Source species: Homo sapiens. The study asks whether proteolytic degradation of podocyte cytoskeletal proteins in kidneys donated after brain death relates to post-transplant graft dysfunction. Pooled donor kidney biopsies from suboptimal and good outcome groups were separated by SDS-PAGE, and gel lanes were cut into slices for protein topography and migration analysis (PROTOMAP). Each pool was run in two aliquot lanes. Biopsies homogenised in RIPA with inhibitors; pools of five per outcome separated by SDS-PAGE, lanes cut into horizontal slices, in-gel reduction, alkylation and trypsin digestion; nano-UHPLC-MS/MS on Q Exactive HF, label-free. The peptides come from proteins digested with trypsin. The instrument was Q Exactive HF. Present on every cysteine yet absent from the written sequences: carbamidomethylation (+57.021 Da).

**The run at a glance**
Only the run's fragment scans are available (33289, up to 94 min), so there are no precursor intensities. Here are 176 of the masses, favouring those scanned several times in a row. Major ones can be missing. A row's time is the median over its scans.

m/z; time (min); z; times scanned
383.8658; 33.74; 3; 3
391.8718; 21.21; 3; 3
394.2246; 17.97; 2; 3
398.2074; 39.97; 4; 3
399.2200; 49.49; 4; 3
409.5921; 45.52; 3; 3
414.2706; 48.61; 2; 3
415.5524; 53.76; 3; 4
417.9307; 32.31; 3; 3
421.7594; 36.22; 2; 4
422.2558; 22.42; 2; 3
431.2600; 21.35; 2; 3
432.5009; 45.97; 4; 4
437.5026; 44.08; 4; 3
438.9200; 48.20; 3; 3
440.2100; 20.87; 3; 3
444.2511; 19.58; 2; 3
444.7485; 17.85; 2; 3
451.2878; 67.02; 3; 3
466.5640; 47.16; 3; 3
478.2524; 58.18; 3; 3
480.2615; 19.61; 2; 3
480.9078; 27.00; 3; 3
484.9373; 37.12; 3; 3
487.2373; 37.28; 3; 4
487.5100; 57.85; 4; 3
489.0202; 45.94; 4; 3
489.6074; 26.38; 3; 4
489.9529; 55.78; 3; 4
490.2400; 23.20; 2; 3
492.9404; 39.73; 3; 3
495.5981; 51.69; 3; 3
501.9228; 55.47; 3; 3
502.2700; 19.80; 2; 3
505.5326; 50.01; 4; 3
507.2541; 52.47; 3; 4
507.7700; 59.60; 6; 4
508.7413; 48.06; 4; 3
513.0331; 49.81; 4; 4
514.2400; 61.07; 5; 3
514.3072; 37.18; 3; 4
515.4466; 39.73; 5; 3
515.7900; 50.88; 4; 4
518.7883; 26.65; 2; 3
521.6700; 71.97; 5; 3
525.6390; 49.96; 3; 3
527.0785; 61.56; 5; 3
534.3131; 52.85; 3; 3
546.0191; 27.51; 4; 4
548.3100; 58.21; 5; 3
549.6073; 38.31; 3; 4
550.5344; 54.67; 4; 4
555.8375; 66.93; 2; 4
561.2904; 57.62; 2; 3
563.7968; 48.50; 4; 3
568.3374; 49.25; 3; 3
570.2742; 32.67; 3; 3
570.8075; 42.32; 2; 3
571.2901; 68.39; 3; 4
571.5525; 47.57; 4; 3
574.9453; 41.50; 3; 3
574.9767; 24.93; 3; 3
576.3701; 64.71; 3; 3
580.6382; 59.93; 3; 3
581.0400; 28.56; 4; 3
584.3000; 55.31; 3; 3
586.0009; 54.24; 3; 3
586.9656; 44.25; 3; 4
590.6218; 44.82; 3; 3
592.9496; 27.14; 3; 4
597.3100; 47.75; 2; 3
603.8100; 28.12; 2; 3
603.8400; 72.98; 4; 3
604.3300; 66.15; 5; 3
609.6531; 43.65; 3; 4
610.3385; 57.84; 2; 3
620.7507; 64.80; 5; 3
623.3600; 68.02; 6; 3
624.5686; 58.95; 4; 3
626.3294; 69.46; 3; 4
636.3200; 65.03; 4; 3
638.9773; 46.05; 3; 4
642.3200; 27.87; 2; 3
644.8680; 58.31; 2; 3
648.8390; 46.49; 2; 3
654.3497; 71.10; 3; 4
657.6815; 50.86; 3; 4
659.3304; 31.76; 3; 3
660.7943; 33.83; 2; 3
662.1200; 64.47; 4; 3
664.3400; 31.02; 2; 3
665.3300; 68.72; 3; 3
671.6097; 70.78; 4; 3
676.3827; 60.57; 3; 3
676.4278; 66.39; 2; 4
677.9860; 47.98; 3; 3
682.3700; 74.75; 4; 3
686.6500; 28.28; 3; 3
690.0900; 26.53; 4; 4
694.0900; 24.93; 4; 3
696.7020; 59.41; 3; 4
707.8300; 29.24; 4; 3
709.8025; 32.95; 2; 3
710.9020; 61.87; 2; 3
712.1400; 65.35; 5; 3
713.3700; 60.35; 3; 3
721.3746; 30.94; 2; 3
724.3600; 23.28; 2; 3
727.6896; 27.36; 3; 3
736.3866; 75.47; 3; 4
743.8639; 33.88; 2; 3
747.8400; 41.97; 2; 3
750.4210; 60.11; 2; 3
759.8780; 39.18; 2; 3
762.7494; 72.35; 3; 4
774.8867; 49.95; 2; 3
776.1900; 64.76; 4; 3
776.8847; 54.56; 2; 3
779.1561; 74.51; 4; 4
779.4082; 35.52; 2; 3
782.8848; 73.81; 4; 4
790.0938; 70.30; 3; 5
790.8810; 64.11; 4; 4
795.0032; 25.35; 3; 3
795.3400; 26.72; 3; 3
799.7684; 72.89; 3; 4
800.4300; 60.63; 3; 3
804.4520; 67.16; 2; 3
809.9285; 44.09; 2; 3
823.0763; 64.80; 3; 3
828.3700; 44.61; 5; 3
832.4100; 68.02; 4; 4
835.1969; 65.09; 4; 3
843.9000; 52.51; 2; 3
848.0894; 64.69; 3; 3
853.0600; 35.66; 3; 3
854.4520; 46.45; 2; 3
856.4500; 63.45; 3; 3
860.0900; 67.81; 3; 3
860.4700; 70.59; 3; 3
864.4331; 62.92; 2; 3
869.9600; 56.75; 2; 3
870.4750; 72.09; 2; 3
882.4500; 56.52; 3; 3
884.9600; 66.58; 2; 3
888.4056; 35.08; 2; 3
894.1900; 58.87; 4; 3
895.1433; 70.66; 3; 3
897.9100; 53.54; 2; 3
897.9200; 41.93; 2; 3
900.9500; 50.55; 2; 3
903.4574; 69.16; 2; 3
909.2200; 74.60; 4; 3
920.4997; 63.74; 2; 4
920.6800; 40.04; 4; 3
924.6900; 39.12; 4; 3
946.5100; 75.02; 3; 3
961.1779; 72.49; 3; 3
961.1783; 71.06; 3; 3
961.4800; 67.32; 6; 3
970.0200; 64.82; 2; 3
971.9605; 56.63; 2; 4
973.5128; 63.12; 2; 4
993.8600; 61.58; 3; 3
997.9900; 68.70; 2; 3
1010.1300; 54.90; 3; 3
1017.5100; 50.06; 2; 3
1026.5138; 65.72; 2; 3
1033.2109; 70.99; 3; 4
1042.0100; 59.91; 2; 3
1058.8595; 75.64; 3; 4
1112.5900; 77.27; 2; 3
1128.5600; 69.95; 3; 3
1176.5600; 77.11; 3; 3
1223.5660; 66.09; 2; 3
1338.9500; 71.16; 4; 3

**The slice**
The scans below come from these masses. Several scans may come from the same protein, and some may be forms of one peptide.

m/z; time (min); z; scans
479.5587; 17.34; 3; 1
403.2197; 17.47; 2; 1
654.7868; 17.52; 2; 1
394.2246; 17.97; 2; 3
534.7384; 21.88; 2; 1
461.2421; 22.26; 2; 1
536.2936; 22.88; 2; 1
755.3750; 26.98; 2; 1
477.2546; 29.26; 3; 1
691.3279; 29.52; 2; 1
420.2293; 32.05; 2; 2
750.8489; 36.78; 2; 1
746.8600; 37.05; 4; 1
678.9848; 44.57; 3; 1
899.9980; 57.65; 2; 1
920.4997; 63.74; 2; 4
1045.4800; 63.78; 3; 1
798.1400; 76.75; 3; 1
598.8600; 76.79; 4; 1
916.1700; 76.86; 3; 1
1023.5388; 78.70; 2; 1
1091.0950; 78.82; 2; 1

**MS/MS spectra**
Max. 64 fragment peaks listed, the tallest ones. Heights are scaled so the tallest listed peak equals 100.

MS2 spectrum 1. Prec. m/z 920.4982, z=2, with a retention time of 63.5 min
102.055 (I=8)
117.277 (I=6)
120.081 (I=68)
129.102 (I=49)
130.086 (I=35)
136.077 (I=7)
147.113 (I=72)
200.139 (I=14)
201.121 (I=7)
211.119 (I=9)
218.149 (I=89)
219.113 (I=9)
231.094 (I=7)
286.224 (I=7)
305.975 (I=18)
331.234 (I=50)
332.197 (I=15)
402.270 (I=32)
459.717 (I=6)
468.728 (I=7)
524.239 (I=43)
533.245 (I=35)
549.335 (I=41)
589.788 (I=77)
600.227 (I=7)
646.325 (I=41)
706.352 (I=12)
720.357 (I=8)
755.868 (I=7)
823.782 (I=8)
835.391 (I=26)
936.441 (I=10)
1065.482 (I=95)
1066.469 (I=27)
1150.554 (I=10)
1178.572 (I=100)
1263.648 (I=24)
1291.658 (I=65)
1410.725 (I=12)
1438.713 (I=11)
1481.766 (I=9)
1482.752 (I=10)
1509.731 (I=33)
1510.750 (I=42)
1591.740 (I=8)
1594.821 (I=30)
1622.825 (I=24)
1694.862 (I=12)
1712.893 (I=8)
ID: ARESYVETELIFALAK
Probability correct: 80%
Close rivals: GRESYIETELIFALAK 10%
The evidence is split between these peptides.
Fragment ions for the leading candidate: {"b10": 1178.572, "b9": 1065.482, "y2": 218.149, "b10 2+": 589.788, "y1": 147.113, "F immonium": 120.081, "b11": 1291.658, "y3": 331.234, "y1-H2O": 129.102, "b9-H2O 2+": 524.239, "y5": 549.335, "b11 2+": 646.325, "y1-NH3": 130.086, "b9 2+": 533.245, "y4": 402.270, "y14-H2O": 1594.821, "b7": 835.391, "b14": 1622.825, "a11": 1263.648, "internal IFA": 332.197, "y2-H2O": 200.139, "a12": 1410.725, "b6": 706.352, "b12": 1438.713, "b8": 936.441, "b2-NH3": 211.119, "internal FA": 219.113, "E immonium": 102.055, "Y immonium": 136.077, "b8 2+": 468.728, "y2-NH3": 201.121, "b8-H2O 2+": 459.717}

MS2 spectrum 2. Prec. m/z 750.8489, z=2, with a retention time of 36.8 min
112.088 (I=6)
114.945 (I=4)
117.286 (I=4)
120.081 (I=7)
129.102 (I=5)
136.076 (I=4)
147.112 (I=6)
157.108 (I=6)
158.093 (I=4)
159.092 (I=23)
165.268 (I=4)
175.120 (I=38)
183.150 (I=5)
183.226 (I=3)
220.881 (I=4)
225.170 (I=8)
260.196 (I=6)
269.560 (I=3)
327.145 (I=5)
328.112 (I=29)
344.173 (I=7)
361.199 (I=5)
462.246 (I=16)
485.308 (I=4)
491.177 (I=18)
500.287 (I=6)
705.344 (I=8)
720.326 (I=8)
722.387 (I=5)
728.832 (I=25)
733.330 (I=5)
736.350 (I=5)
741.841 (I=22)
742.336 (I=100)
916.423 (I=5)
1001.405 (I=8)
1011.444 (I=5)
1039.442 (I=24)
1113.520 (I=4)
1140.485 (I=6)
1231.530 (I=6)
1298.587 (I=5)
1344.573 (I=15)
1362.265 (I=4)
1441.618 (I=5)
ID: RLTESYCETWR
Probability correct: 99%
Source protein: Collagen alpha-1(XVIII) chain (COL18A1, P39060)
Fragment ions: {"prec-NH3 2+": 742.336, "y1": 175.120, "b8": 1039.442, "W immonium": 159.092, "prec-H2O 2+": 741.841, "y3": 462.246, "y10": 1344.573, "y7": 1001.405, "y2-NH3": 344.173, "b4": 500.287, "y1-H2O": 157.108, "R-NH3 immonium": 112.088, "b9": 1140.485, "y2": 361.199, "Y immonium": 136.076, "y1-NH3": 158.093}

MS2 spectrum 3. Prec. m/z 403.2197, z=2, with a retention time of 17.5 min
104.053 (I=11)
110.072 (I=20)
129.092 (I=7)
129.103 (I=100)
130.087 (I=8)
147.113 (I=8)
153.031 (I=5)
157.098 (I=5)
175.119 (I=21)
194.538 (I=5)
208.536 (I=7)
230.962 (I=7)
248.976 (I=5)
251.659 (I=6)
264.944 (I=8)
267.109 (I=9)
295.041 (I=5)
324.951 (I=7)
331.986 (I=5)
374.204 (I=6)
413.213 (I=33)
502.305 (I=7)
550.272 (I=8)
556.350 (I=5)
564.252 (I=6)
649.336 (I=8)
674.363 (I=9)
ID: GVVHHEK
Probability correct: 95%
Source protein: Receptor-type tyrosine-protein phosphatase gamma (PTPRG, P23470)
Fragment ions: {"a2": 129.103, "y3": 413.213, "H immonium": 110.072, "internal HE": 267.109, "y4": 550.272, "y5": 649.336, "y1": 147.113, "y1-NH3": 130.087, "b2": 157.098}

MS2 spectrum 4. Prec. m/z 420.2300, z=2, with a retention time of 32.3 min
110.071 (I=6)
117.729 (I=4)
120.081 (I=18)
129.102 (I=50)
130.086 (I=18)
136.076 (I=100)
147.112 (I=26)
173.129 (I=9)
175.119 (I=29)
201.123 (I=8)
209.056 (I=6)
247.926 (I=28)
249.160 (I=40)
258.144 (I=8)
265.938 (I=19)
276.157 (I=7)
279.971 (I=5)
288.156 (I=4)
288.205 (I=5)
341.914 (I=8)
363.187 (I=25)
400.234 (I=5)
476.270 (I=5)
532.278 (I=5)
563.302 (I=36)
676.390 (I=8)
ID: YISLSEK
Probability correct: 98%
Source protein: Phosphatidylinositol 4-kinase alpha (PI4KA, P42356) (or a close relative)
Fragment ions: {"Y immonium": 136.076, "y1-H2O": 129.102, "a2": 249.160, "y5": 563.302, "y1": 147.112, "y3": 363.187, "y1-NH3": 130.086, "internal IS-CO": 173.129, "y2-H2O": 258.144, "y6": 676.390, "internal IS": 201.123, "y2": 276.157, "y4": 476.270, "internal SLS": 288.156}

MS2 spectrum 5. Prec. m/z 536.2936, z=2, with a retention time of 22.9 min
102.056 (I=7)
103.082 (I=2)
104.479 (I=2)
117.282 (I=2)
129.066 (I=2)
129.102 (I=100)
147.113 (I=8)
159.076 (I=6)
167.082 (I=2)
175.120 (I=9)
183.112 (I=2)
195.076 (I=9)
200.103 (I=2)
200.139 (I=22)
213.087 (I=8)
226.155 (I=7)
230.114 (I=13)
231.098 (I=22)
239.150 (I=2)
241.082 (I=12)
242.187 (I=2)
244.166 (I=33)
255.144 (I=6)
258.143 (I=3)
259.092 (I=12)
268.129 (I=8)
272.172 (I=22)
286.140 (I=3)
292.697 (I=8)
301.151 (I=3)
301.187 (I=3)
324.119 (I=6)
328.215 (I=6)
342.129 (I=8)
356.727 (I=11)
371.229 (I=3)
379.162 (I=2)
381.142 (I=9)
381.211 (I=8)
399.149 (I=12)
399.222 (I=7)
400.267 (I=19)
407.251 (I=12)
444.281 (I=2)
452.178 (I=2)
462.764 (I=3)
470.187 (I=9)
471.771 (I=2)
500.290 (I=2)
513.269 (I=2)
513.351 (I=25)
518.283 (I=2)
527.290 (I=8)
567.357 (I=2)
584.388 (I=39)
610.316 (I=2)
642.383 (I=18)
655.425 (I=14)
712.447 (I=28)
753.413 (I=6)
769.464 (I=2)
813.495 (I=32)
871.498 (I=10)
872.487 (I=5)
ID: EETGAALKPR
Probability correct: 99%
Source protein: Collagen alpha-1(XVIII) chain (COL18A1, P39060)
Fragment ions: {"y5": 584.388, "y8": 813.495, "y7": 712.447, "y4": 513.351, "a2": 231.098, "y2": 272.172, "y3": 400.267, "y6": 655.425, "internal TGA": 230.114, "y8 2+": 407.251, "b2": 259.092, "b2-H2O": 241.082, "b4-H2O": 399.149, "y7 2+": 356.727, "y1": 175.120, "b5-H2O": 470.187, "y5 2+": 292.697, "prec-H2O 2+": 527.290, "b3-H2O": 342.129, "internal KP": 226.155, "a1": 102.056, "y2-NH3": 255.144, "y6 2+": 328.215, "internal TG": 159.076, "y9-H2O 2+": 462.764, "internal TGAA": 301.151, "internal LK": 242.187, "internal GAA": 200.103, "y9 2+": 471.771, "internal GA": 129.066, "y5-NH3": 567.357}

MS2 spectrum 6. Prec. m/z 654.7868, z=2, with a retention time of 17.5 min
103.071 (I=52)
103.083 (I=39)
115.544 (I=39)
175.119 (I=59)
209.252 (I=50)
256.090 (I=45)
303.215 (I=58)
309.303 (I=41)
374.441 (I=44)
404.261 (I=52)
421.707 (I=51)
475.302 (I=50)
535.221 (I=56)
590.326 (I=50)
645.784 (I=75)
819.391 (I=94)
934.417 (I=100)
ID: EGSTDNDDATKR
Probability correct: 99%
Source protein: Cingulin-like protein 1 (CGNL1, Q0VF96)
Fragment ions: {"y8": 934.417, "y7": 819.391, "prec-H2O 2+": 645.784, "y1": 175.119, "y2": 303.215, "y3": 404.261, "y4": 475.302, "y5": 590.326, "b3-H2O": 256.090}

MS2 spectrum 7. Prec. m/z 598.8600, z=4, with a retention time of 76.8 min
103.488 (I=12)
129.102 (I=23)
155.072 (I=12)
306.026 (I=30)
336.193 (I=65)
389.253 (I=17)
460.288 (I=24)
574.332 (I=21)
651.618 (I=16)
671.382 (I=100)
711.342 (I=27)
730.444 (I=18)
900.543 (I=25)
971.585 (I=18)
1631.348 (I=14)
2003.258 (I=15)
ID: FKLLTLGLSLLHADVVPNATIR selected as M+1
Probability correct: 60%
Source protein: Phosphatidylinositol 4-kinase alpha (PI4KA, P42356) (or a close relative), if the peptide is right
Fragment ions: {"y6": 671.382, "y6 2+": 336.193, "b17-H2O 2+": 900.543, "y4": 460.288, "y5": 574.332, "b3": 389.253}

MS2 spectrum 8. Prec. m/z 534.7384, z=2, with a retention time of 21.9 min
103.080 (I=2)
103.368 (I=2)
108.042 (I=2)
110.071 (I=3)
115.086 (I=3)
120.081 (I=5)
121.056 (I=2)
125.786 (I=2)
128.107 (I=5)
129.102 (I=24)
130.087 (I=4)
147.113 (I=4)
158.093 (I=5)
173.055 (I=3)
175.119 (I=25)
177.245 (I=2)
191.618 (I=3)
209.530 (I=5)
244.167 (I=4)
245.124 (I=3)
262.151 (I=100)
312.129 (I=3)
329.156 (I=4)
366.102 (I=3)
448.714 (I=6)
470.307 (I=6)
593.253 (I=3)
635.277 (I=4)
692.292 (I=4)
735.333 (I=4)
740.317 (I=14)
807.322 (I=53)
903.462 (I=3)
ID: GDRFSEDSR
Probability correct: 99%
Source protein: Receptor-type tyrosine-protein phosphatase gamma (PTPRG, P23470)
Fragment ions: {"y2": 262.151, "b7": 807.322, "y1": 175.119, "y6": 740.317, "y7 2+": 448.714, "y1-NH3": 158.093, "F immonium": 120.081, "b3": 329.156, "b6": 692.292, "y5": 593.253, "b3-NH3": 312.129, "b2": 173.055, "y2-NH3": 245.124}

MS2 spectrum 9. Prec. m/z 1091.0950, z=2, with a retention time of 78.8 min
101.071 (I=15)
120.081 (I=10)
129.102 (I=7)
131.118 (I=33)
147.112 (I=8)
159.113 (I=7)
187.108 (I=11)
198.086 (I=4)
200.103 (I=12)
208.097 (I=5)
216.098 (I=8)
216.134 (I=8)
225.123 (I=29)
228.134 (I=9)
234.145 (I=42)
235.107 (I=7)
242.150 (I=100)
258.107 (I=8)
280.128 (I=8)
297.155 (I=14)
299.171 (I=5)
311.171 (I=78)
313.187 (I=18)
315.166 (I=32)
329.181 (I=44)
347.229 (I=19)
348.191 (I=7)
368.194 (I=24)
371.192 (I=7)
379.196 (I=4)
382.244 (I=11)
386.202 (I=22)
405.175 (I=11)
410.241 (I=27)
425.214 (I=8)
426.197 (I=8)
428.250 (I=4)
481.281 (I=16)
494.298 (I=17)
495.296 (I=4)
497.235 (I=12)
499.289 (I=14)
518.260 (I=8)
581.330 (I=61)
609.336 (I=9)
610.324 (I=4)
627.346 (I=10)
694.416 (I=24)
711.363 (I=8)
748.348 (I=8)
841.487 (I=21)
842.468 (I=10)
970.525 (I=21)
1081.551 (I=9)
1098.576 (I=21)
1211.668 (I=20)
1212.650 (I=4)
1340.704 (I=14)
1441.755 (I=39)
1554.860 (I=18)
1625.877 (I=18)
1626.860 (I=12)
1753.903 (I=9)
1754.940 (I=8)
ID: LQSVQALTEIQEFISFISK
Probability correct: 99%
Source protein: DNA-dependent protein kinase catalytic subunit (PRKDC, P78527)
Fragment ions: {"b2": 242.150, "b3-H2O": 311.171, "y5": 581.330, "b3": 329.181, "y2": 234.145, "y12": 1441.755, "internal QSV": 315.166, "b2-NH3": 225.123, "b4-H2O": 410.241, "y6": 694.416, "internal SVQA": 386.202, "b9": 970.525, "y9": 1098.576, "b8": 841.487, "b11": 1211.668, "y3": 347.229, "y14": 1625.877, "internal QAL": 313.187, "y4": 494.298, "Q immonium": 101.071, "internal QSV-H2O": 297.155, "b12": 1340.704, "internal QA": 200.103, "internal SV": 187.108, "internal QEF": 405.175, "F immonium": 120.081, "b6": 627.346, "internal VQ": 228.134, "b6-H2O": 609.336, "y9-NH3": 1081.551, "y1": 147.112, "internal QS": 216.098, "internal IQEF": 518.260, "y2-H2O": 216.134, "internal QE": 258.107, "internal EIQ": 371.192, "internal SF": 235.107, "y1-H2O": 129.102, "internal SV-CO": 159.113, "internal FIS": 348.191, "internal VQA": 299.171, "b4": 428.250, "b6-NH3": 610.324, "internal QS-H2O": 198.086}

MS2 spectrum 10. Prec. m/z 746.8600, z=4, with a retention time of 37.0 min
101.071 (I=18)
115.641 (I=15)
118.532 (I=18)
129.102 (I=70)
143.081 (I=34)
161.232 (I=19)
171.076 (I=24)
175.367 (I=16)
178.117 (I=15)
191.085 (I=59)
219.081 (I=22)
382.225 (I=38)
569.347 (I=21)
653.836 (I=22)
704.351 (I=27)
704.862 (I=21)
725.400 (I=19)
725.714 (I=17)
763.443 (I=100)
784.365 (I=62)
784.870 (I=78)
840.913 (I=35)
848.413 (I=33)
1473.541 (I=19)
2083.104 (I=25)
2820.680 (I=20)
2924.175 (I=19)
ID: not identified

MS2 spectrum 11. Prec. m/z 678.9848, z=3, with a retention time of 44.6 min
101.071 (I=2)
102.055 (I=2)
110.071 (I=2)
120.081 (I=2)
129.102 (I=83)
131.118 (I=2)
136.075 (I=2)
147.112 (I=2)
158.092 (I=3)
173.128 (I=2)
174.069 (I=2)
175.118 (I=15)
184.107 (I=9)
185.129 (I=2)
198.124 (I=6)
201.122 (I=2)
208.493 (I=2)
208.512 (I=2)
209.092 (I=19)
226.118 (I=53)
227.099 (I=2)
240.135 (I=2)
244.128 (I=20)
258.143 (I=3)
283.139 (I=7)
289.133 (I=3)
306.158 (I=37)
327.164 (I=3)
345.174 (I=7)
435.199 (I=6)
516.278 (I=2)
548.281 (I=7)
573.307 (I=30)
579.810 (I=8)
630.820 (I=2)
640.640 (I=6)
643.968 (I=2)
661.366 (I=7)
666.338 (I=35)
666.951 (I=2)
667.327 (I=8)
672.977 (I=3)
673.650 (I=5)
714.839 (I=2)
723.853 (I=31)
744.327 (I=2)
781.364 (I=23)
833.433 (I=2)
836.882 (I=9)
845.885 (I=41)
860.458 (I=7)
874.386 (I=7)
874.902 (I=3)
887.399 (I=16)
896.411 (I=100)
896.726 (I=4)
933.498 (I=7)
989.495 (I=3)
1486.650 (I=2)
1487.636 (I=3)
ID: DKTEDDADREAQLLEMR
Probability correct: 99%
Source protein: Kinesin-like protein KIF13B (KIF13B, Q9NQT8)
Fragment ions: {"y15 2+": 896.411, "b2-H2O": 226.118, "y14 2+": 845.885, "y2": 306.158, "y11 2+": 666.338, "y12 2+": 723.853, "y9 2+": 573.307, "y13 2+": 781.364, "b2": 244.128, "y15-H2O 2+": 887.399, "y1": 175.118, "y14-H2O 2+": 836.882, "y7": 860.458, "b3": 345.174, "y5": 661.366, "y4": 548.281, "y3": 435.199, "y16 3+": 640.640, "y2-NH3": 289.133, "y8": 989.495, "prec-H2O 3+": 672.977, "b13": 1487.636, "y1-NH3": 158.092, "b3-H2O": 327.164, "b13 2+": 744.327, "b2-NH3": 227.099, "Q immonium": 101.071, "y12-H2O 2+": 714.839, "y10 2+": 630.820, "E immonium": 102.055}

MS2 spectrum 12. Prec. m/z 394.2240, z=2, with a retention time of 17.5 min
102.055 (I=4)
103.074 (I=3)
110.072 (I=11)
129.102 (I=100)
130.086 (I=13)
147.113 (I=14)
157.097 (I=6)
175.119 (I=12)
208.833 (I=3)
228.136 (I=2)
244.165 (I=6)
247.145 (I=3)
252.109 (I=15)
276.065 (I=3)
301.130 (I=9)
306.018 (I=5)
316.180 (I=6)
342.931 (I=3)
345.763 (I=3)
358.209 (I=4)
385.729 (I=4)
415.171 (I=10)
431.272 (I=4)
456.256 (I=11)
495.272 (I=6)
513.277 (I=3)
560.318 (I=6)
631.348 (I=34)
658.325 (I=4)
ID: GVAEQKR
Probability correct: 90%
Source protein: DNA-dependent protein kinase catalytic subunit (PRKDC, P78527)
Fragment ions: {"a2": 129.102, "y5": 631.348, "y1": 175.119, "y5 2+": 316.180, "b2": 157.097, "y4": 560.318, "y3": 431.272, "E immonium": 102.055, "b3": 228.136}

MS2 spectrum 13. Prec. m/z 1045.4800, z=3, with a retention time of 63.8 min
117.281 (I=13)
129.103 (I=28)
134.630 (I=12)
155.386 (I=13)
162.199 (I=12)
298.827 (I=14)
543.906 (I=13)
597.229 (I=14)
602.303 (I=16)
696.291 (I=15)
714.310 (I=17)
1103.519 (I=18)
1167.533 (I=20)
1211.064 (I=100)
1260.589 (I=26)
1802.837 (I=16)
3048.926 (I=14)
ID: [Gln->pyro-Glu]-QMEDKVSQLEMELEEERNNSDLLSER
Probability correct: 60%
Source protein: Cingulin-like protein 1 (CGNL1, Q0VF96), if the peptide is right
Fragment ions: {"y20 2+": 1211.064, "y21 2+": 1260.589, "y19 2+": 1167.533, "y18 2+": 1103.519, "b6": 714.310, "y10 2+": 602.303, "b6-H2O": 696.291, "b5-H2O": 597.229}

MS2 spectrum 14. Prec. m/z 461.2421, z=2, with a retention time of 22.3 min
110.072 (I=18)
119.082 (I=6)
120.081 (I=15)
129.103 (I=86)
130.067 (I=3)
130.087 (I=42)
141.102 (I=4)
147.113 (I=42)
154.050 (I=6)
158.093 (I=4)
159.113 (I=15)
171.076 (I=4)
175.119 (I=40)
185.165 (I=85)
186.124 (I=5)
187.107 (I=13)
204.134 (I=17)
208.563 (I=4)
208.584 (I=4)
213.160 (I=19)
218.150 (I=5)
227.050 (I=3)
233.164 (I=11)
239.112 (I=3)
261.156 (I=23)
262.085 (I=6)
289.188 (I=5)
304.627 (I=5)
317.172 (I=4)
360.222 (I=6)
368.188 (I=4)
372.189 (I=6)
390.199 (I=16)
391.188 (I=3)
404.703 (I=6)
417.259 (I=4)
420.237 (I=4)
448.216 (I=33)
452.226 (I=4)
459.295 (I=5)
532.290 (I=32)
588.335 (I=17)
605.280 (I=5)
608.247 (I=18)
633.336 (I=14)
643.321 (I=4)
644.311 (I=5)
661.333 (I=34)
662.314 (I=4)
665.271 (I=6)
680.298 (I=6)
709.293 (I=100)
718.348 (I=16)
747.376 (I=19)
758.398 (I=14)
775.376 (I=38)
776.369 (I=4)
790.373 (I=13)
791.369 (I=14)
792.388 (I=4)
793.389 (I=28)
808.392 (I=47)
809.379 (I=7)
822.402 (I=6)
ID: IFRDEGGK
Probability correct: 99%
Source protein: ADP/ATP translocase 3 (SLC25A6, P12236)
Fragment ions: {"y1-H2O": 129.103, "y7": 808.392, "y1-NH3": 130.087, "y1": 147.113, "b7": 775.376, "b5": 661.333, "b4": 532.290, "b2": 261.156, "a7": 747.376, "y2": 204.134, "b6": 718.348, "y4": 390.199, "F immonium": 120.081, "y7-NH3": 791.369, "a5": 633.336, "y7-H2O": 790.373, "y2-NH3": 187.107, "a2": 233.164, "y7 2+": 404.703, "y4-H2O": 372.189, "y2-H2O": 186.124, "b5-NH3": 644.311, "b3": 417.259, "b5-H2O": 643.321}

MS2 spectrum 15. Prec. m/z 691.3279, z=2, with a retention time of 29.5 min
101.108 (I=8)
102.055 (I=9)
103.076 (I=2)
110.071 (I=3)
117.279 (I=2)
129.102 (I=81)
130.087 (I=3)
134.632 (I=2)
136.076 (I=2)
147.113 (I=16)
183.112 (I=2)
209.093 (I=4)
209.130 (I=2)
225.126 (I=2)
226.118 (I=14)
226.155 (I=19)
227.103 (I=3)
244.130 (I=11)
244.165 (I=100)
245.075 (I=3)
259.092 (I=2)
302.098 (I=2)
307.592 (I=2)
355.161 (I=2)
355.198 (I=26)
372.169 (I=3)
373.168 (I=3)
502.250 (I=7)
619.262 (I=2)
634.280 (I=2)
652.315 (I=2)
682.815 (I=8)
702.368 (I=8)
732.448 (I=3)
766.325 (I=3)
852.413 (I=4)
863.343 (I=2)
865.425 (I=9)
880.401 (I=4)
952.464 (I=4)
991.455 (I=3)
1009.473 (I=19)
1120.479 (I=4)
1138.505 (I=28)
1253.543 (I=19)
ID: KDEGSYSLEEPK
Probability correct: 99%
Source protein: Syndecan-1 (SDC1, P18827)
Fragment ions: {"y2": 244.165, "y1-H2O": 129.102, "b10": 1138.505, "y3-H2O": 355.198, "y9": 1009.473, "y11": 1253.543, "y2-H2O": 226.155, "y1": 147.113, "b2-H2O": 226.118, "b2": 244.130, "y7": 865.425, "E immonium": 102.055, "prec-NH3 2+": 682.815, "y6": 702.368, "a1": 101.108, "y4": 502.250, "y8": 952.464, "b8": 880.401, "a8": 852.413, "b10-H2O": 1120.479, "b3": 373.168, "y1-NH3": 130.087, "b2-NH3": 227.103, "b9-H2O": 991.455, "internal DE": 245.075, "internal DEG": 302.098, "Y immonium": 136.076, "b3-H2O": 355.161, "internal EE": 259.092}

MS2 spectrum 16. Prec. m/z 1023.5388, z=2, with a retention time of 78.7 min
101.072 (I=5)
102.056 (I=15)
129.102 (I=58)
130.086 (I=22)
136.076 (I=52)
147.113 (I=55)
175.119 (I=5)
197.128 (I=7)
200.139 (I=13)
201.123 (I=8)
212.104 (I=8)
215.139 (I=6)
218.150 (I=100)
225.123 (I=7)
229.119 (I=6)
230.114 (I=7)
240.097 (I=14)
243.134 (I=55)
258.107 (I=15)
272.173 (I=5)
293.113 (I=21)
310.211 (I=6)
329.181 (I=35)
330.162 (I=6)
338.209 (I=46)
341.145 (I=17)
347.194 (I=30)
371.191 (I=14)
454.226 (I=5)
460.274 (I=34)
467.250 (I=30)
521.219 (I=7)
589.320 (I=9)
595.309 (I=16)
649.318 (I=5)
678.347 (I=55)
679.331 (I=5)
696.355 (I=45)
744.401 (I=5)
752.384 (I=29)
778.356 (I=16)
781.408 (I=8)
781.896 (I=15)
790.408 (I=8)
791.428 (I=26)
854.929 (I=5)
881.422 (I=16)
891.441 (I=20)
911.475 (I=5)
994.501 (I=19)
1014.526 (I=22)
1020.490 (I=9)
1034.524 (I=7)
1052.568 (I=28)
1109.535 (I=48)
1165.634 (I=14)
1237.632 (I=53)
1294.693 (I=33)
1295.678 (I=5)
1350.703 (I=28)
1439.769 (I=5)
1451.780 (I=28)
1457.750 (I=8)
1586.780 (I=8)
ID: [Gln->pyro-Glu]-QLLEQTLKDLEYELEAK
Probability correct: 99%
Source protein: Cingulin-like protein 1 (CGNL1, Q0VF96)
Fragment ions: {"y2": 218.150, "y1-H2O": 129.102, "internal LE": 243.134, "b6-H2O": 678.347, "y1": 147.113, "y10": 1237.632, "Y immonium": 136.076, "y9": 1109.535, "b3": 338.209, "b6": 696.355, "y3-H2O": 329.181, "y4": 460.274, "b11": 1294.693, "b4": 467.250, "y3": 347.194, "y6": 752.384, "b9": 1052.568, "y12": 1451.780, "y11": 1350.703, "b7-H2O": 791.428, "prec-H2O 2+": 1014.526, "y1-NH3": 130.086, "internal EY": 293.113, "y8": 994.501, "y7": 881.422, "b5": 595.309, "E immonium": 102.056, "internal EQ": 258.107, "y13-NH3 2+": 781.896, "internal EQ-H2O": 240.097, "b10": 1165.634, "internal LEQ": 371.191, "y2-H2O": 200.139, "y5": 589.320, "internal QT-H2O": 212.104, "b13": 1586.780, "y13-H2O 2+": 781.408, "y13 2+": 790.408, "y2-NH3": 201.123, "b12": 1457.750, "b2": 225.123, "a2": 197.128, "internal QT": 230.114, "internal TL": 215.139, "a3": 310.211, "y3-NH3": 330.162, "internal DL": 229.119, "y15 2+": 911.475, "y14 2+": 854.929, "b6-NH3": 679.331, "Q immonium": 101.072}

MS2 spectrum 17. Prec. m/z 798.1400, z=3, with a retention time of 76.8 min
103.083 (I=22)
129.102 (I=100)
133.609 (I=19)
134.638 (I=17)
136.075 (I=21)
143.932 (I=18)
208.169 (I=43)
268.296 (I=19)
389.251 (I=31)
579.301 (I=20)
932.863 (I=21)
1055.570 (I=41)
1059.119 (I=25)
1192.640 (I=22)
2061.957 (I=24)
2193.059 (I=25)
ID: FKLLTLGLSLLHADVVPNATIR selected as M+1
Probability correct: 60%
Source protein: Phosphatidylinositol 4-kinase alpha (PI4KA, P42356) (or a close relative), if the peptide is right
Fragment ions: {"y10": 1055.570, "b3": 389.251, "y11": 1192.640}

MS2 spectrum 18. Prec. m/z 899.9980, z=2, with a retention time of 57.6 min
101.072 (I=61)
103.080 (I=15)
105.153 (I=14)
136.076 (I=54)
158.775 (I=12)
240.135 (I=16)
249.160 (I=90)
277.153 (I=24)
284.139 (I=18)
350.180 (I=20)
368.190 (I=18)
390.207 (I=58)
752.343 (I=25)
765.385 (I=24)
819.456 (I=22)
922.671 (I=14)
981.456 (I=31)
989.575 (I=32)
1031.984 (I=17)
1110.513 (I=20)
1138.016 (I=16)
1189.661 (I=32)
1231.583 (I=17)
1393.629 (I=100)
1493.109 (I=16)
ID: [Gln->pyro-Glu]-QKQLESLGISLQSSGIK
Probability correct: 90%
Source protein: Kinesin-like protein KIF13B (KIF13B, Q9NQT8)
Fragment ions: {"Q immonium": 101.072, "y12": 1189.661, "y10": 989.575, "y8": 819.456, "b3-H2O": 350.180, "b3": 368.190, "b2": 240.135}
Probably co-isolated: YIQPWESEFIDSQR, 2+, precursor 899.43. Ions: b2 277.153, y3 390.207, y6 765.385, y8 981.456, y11 1393.629

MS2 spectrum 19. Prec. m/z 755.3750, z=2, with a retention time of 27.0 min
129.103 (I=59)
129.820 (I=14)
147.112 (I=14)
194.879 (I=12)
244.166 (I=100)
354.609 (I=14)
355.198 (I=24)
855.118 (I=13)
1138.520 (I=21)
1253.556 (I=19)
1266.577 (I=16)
Compared with scan 15, the neutral mass is about 128.09 Da heavier. The peaks in common include scan 15's y1, y2 and y11. Shifted by that mass: that scan's b10 to 1266.577 (b11 here).
ID: KKDEGSYSLEEPK
Probability correct: 90%
Source protein: Syndecan-1 (SDC1, P18827)
Fragment ions: {"y2": 244.166, "y1-H2O": 129.103, "b3-NH3": 355.198, "y10": 1138.520, "y11": 1253.556, "b11": 1266.577, "y1": 147.112}

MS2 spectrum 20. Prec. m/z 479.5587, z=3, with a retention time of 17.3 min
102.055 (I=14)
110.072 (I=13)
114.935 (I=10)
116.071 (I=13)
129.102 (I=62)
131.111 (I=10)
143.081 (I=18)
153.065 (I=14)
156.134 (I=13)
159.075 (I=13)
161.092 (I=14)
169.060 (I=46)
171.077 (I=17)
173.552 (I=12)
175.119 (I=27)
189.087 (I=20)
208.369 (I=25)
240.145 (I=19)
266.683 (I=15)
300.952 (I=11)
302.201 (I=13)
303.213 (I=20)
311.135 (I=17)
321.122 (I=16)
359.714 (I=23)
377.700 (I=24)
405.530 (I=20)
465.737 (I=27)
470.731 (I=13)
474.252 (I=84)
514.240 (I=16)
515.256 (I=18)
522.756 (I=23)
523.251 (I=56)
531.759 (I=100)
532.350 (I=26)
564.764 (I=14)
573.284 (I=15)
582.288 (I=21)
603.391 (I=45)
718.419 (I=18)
Against scan 6, the neutral mass is about 128.10 Da heavier. Shifted by that mass: that scan's y1 to 303.213 (y2 here), y3 to 532.350 (y4 here), y4 to 603.391 (y5 here), y5 to 718.419 (y6 here).
ID: EGSTDNDDATKRK
Probability correct: 99%
Source protein: Cingulin-like protein 1 (CGNL1, Q0VF96)
Fragment ions: {"y9 2+": 531.759, "y8 2+": 474.252, "y1-H2O": 129.102, "y9-NH3 2+": 523.251, "b2-H2O": 169.060, "y5": 603.391, "y8-NH3 2+": 465.737, "y4": 532.350, "y6 2+": 359.714, "y9-H2O 2+": 522.756, "y10 2+": 582.288, "y2": 303.213, "internal ST": 189.087, "y6": 718.419, "internal ST-H2O": 171.077, "y10-H2O 2+": 573.284, "y4 2+": 266.683, "internal ST-CO": 161.092, "a1": 102.055, "y5 2+": 302.201, "a2": 159.075}

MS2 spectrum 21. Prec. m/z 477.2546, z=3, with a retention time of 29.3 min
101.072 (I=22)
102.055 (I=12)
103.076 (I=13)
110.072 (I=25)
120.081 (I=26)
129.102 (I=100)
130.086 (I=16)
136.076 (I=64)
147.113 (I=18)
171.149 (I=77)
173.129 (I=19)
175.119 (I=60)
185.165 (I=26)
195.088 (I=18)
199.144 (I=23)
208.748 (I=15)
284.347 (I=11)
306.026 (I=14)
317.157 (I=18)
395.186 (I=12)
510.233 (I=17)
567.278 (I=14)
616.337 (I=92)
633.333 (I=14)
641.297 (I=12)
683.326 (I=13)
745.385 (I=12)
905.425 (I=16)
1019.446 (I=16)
ID: VVVLNCEPSKER
Probability correct: 99%
Source protein: Protein RRP5 homolog (PDCD11, Q14690)
Fragment ions: {"y5": 616.337, "a2": 171.149, "y1": 175.119, "b2": 199.144, "y8 2+": 510.233, "y8": 1019.446, "y7": 905.425, "y6": 745.385, "E immonium": 102.055}

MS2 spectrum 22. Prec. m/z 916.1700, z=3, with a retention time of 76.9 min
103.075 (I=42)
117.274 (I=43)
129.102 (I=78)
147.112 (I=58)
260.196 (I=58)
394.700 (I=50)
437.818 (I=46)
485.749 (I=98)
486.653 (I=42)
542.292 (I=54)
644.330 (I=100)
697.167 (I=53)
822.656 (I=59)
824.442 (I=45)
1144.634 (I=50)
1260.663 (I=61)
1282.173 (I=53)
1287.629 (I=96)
ID: RPFGCAVLSIADLLTGETKDDLILK selected as M+1
Probability correct: 60%
Source protein: Dedicator of cytokinesis protein 4 (DOCK4, Q8N1I0), if the peptide is right
Fragment ions: {"b12 2+": 644.330, "b9-H2O 2+": 485.749, "b12": 1287.629, "y1-H2O": 129.102, "y2": 260.196, "y1": 147.112, "b10-H2O 2+": 542.292, "b7 2+": 394.700, "y21 2+": 1144.634}

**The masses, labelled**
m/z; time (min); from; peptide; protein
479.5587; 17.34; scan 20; EGSTDNDDATKRK; CGNL1
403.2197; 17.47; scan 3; GVVHHEK; PTPRG
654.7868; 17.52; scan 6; EGSTDNDDATKR; CGNL1
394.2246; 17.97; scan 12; GVAEQKR; PRKDC
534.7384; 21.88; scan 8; GDRFSEDSR; PTPRG
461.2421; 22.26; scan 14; IFRDEGGK; SLC25A6
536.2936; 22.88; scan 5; EETGAALKPR; COL18A1
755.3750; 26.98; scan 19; KKDEGSYSLEEPK; SDC1
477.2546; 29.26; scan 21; VVVLNCEPSKER; PDCD11
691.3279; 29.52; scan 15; KDEGSYSLEEPK; SDC1
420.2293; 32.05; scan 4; YISLSEK; PI4KA (or a close relative)
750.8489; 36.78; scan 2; RLTESYCETWR; COL18A1
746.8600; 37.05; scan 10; unknown; -
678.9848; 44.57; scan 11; DKTEDDADREAQLLEMR; KIF13B
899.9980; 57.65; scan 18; [Gln->pyro-Glu]-QKQLESLGISLQSSGIK; KIF13B
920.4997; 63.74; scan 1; ARESYVETELIFALAK (uncertain); -
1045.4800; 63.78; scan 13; [Gln->pyro-Glu]-QMEDKVSQLEMELEEERNNSDLLSER (uncertain); CGNL1, if the peptide is right
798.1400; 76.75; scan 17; FKLLTLGLSLLHADVVPNATIR selected as M+1 (uncertain); PI4KA (or a close relative), if the peptide is right
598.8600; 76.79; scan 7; FKLLTLGLSLLHADVVPNATIR selected as M+1 (uncertain); PI4KA (or a close relative), if the peptide is right
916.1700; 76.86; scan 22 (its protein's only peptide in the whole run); RPFGCAVLSIADLLTGETKDDLILK selected as M+1 (uncertain); DOCK4, if the peptide is right (rests on one peptide)
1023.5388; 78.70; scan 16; [Gln->pyro-Glu]-QLLEQTLKDLEYELEAK; CGNL1
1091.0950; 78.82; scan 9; LQSVQALTEIQEFISFISK; PRKDC

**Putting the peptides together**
- Scans 2 and 5: 2 peptides of Collagen alpha-1(XVIII) chain (COL18A1, P39060). These scans cover residues 679-688 and 1700-1710 of its 1754 residues.
- Scans 3 and 8: 2 peptides of Receptor-type tyrosine-protein phosphatase gamma (PTPRG, P23470). These scans cover residues 223-229 and 704-712 of its 1445 residues.
- Scans 6, 16 and 20: 3 peptides of Cingulin-like protein 1 (CGNL1, Q0VF96). These scans cover residues 565-577 and 1036-1052 of its 1302 residues. Scan 13 may belong here too.
- Scans 9 and 12: 2 peptides of DNA-dependent protein kinase catalytic subunit (PRKDC, P78527). These scans cover residues 2747-2753 and 3129-3147 of its 4128 residues.
- Scans 11 and 18: 2 peptides of Kinesin-like protein KIF13B (KIF13B, Q9NQT8). These scans cover residues 426-442 and 1118-1134 of its 1826 residues.
- Scans 15 and 19: 2 peptides of Syndecan-1 (SDC1, P18827). These scans cover residues 280-292 of its 310 residues.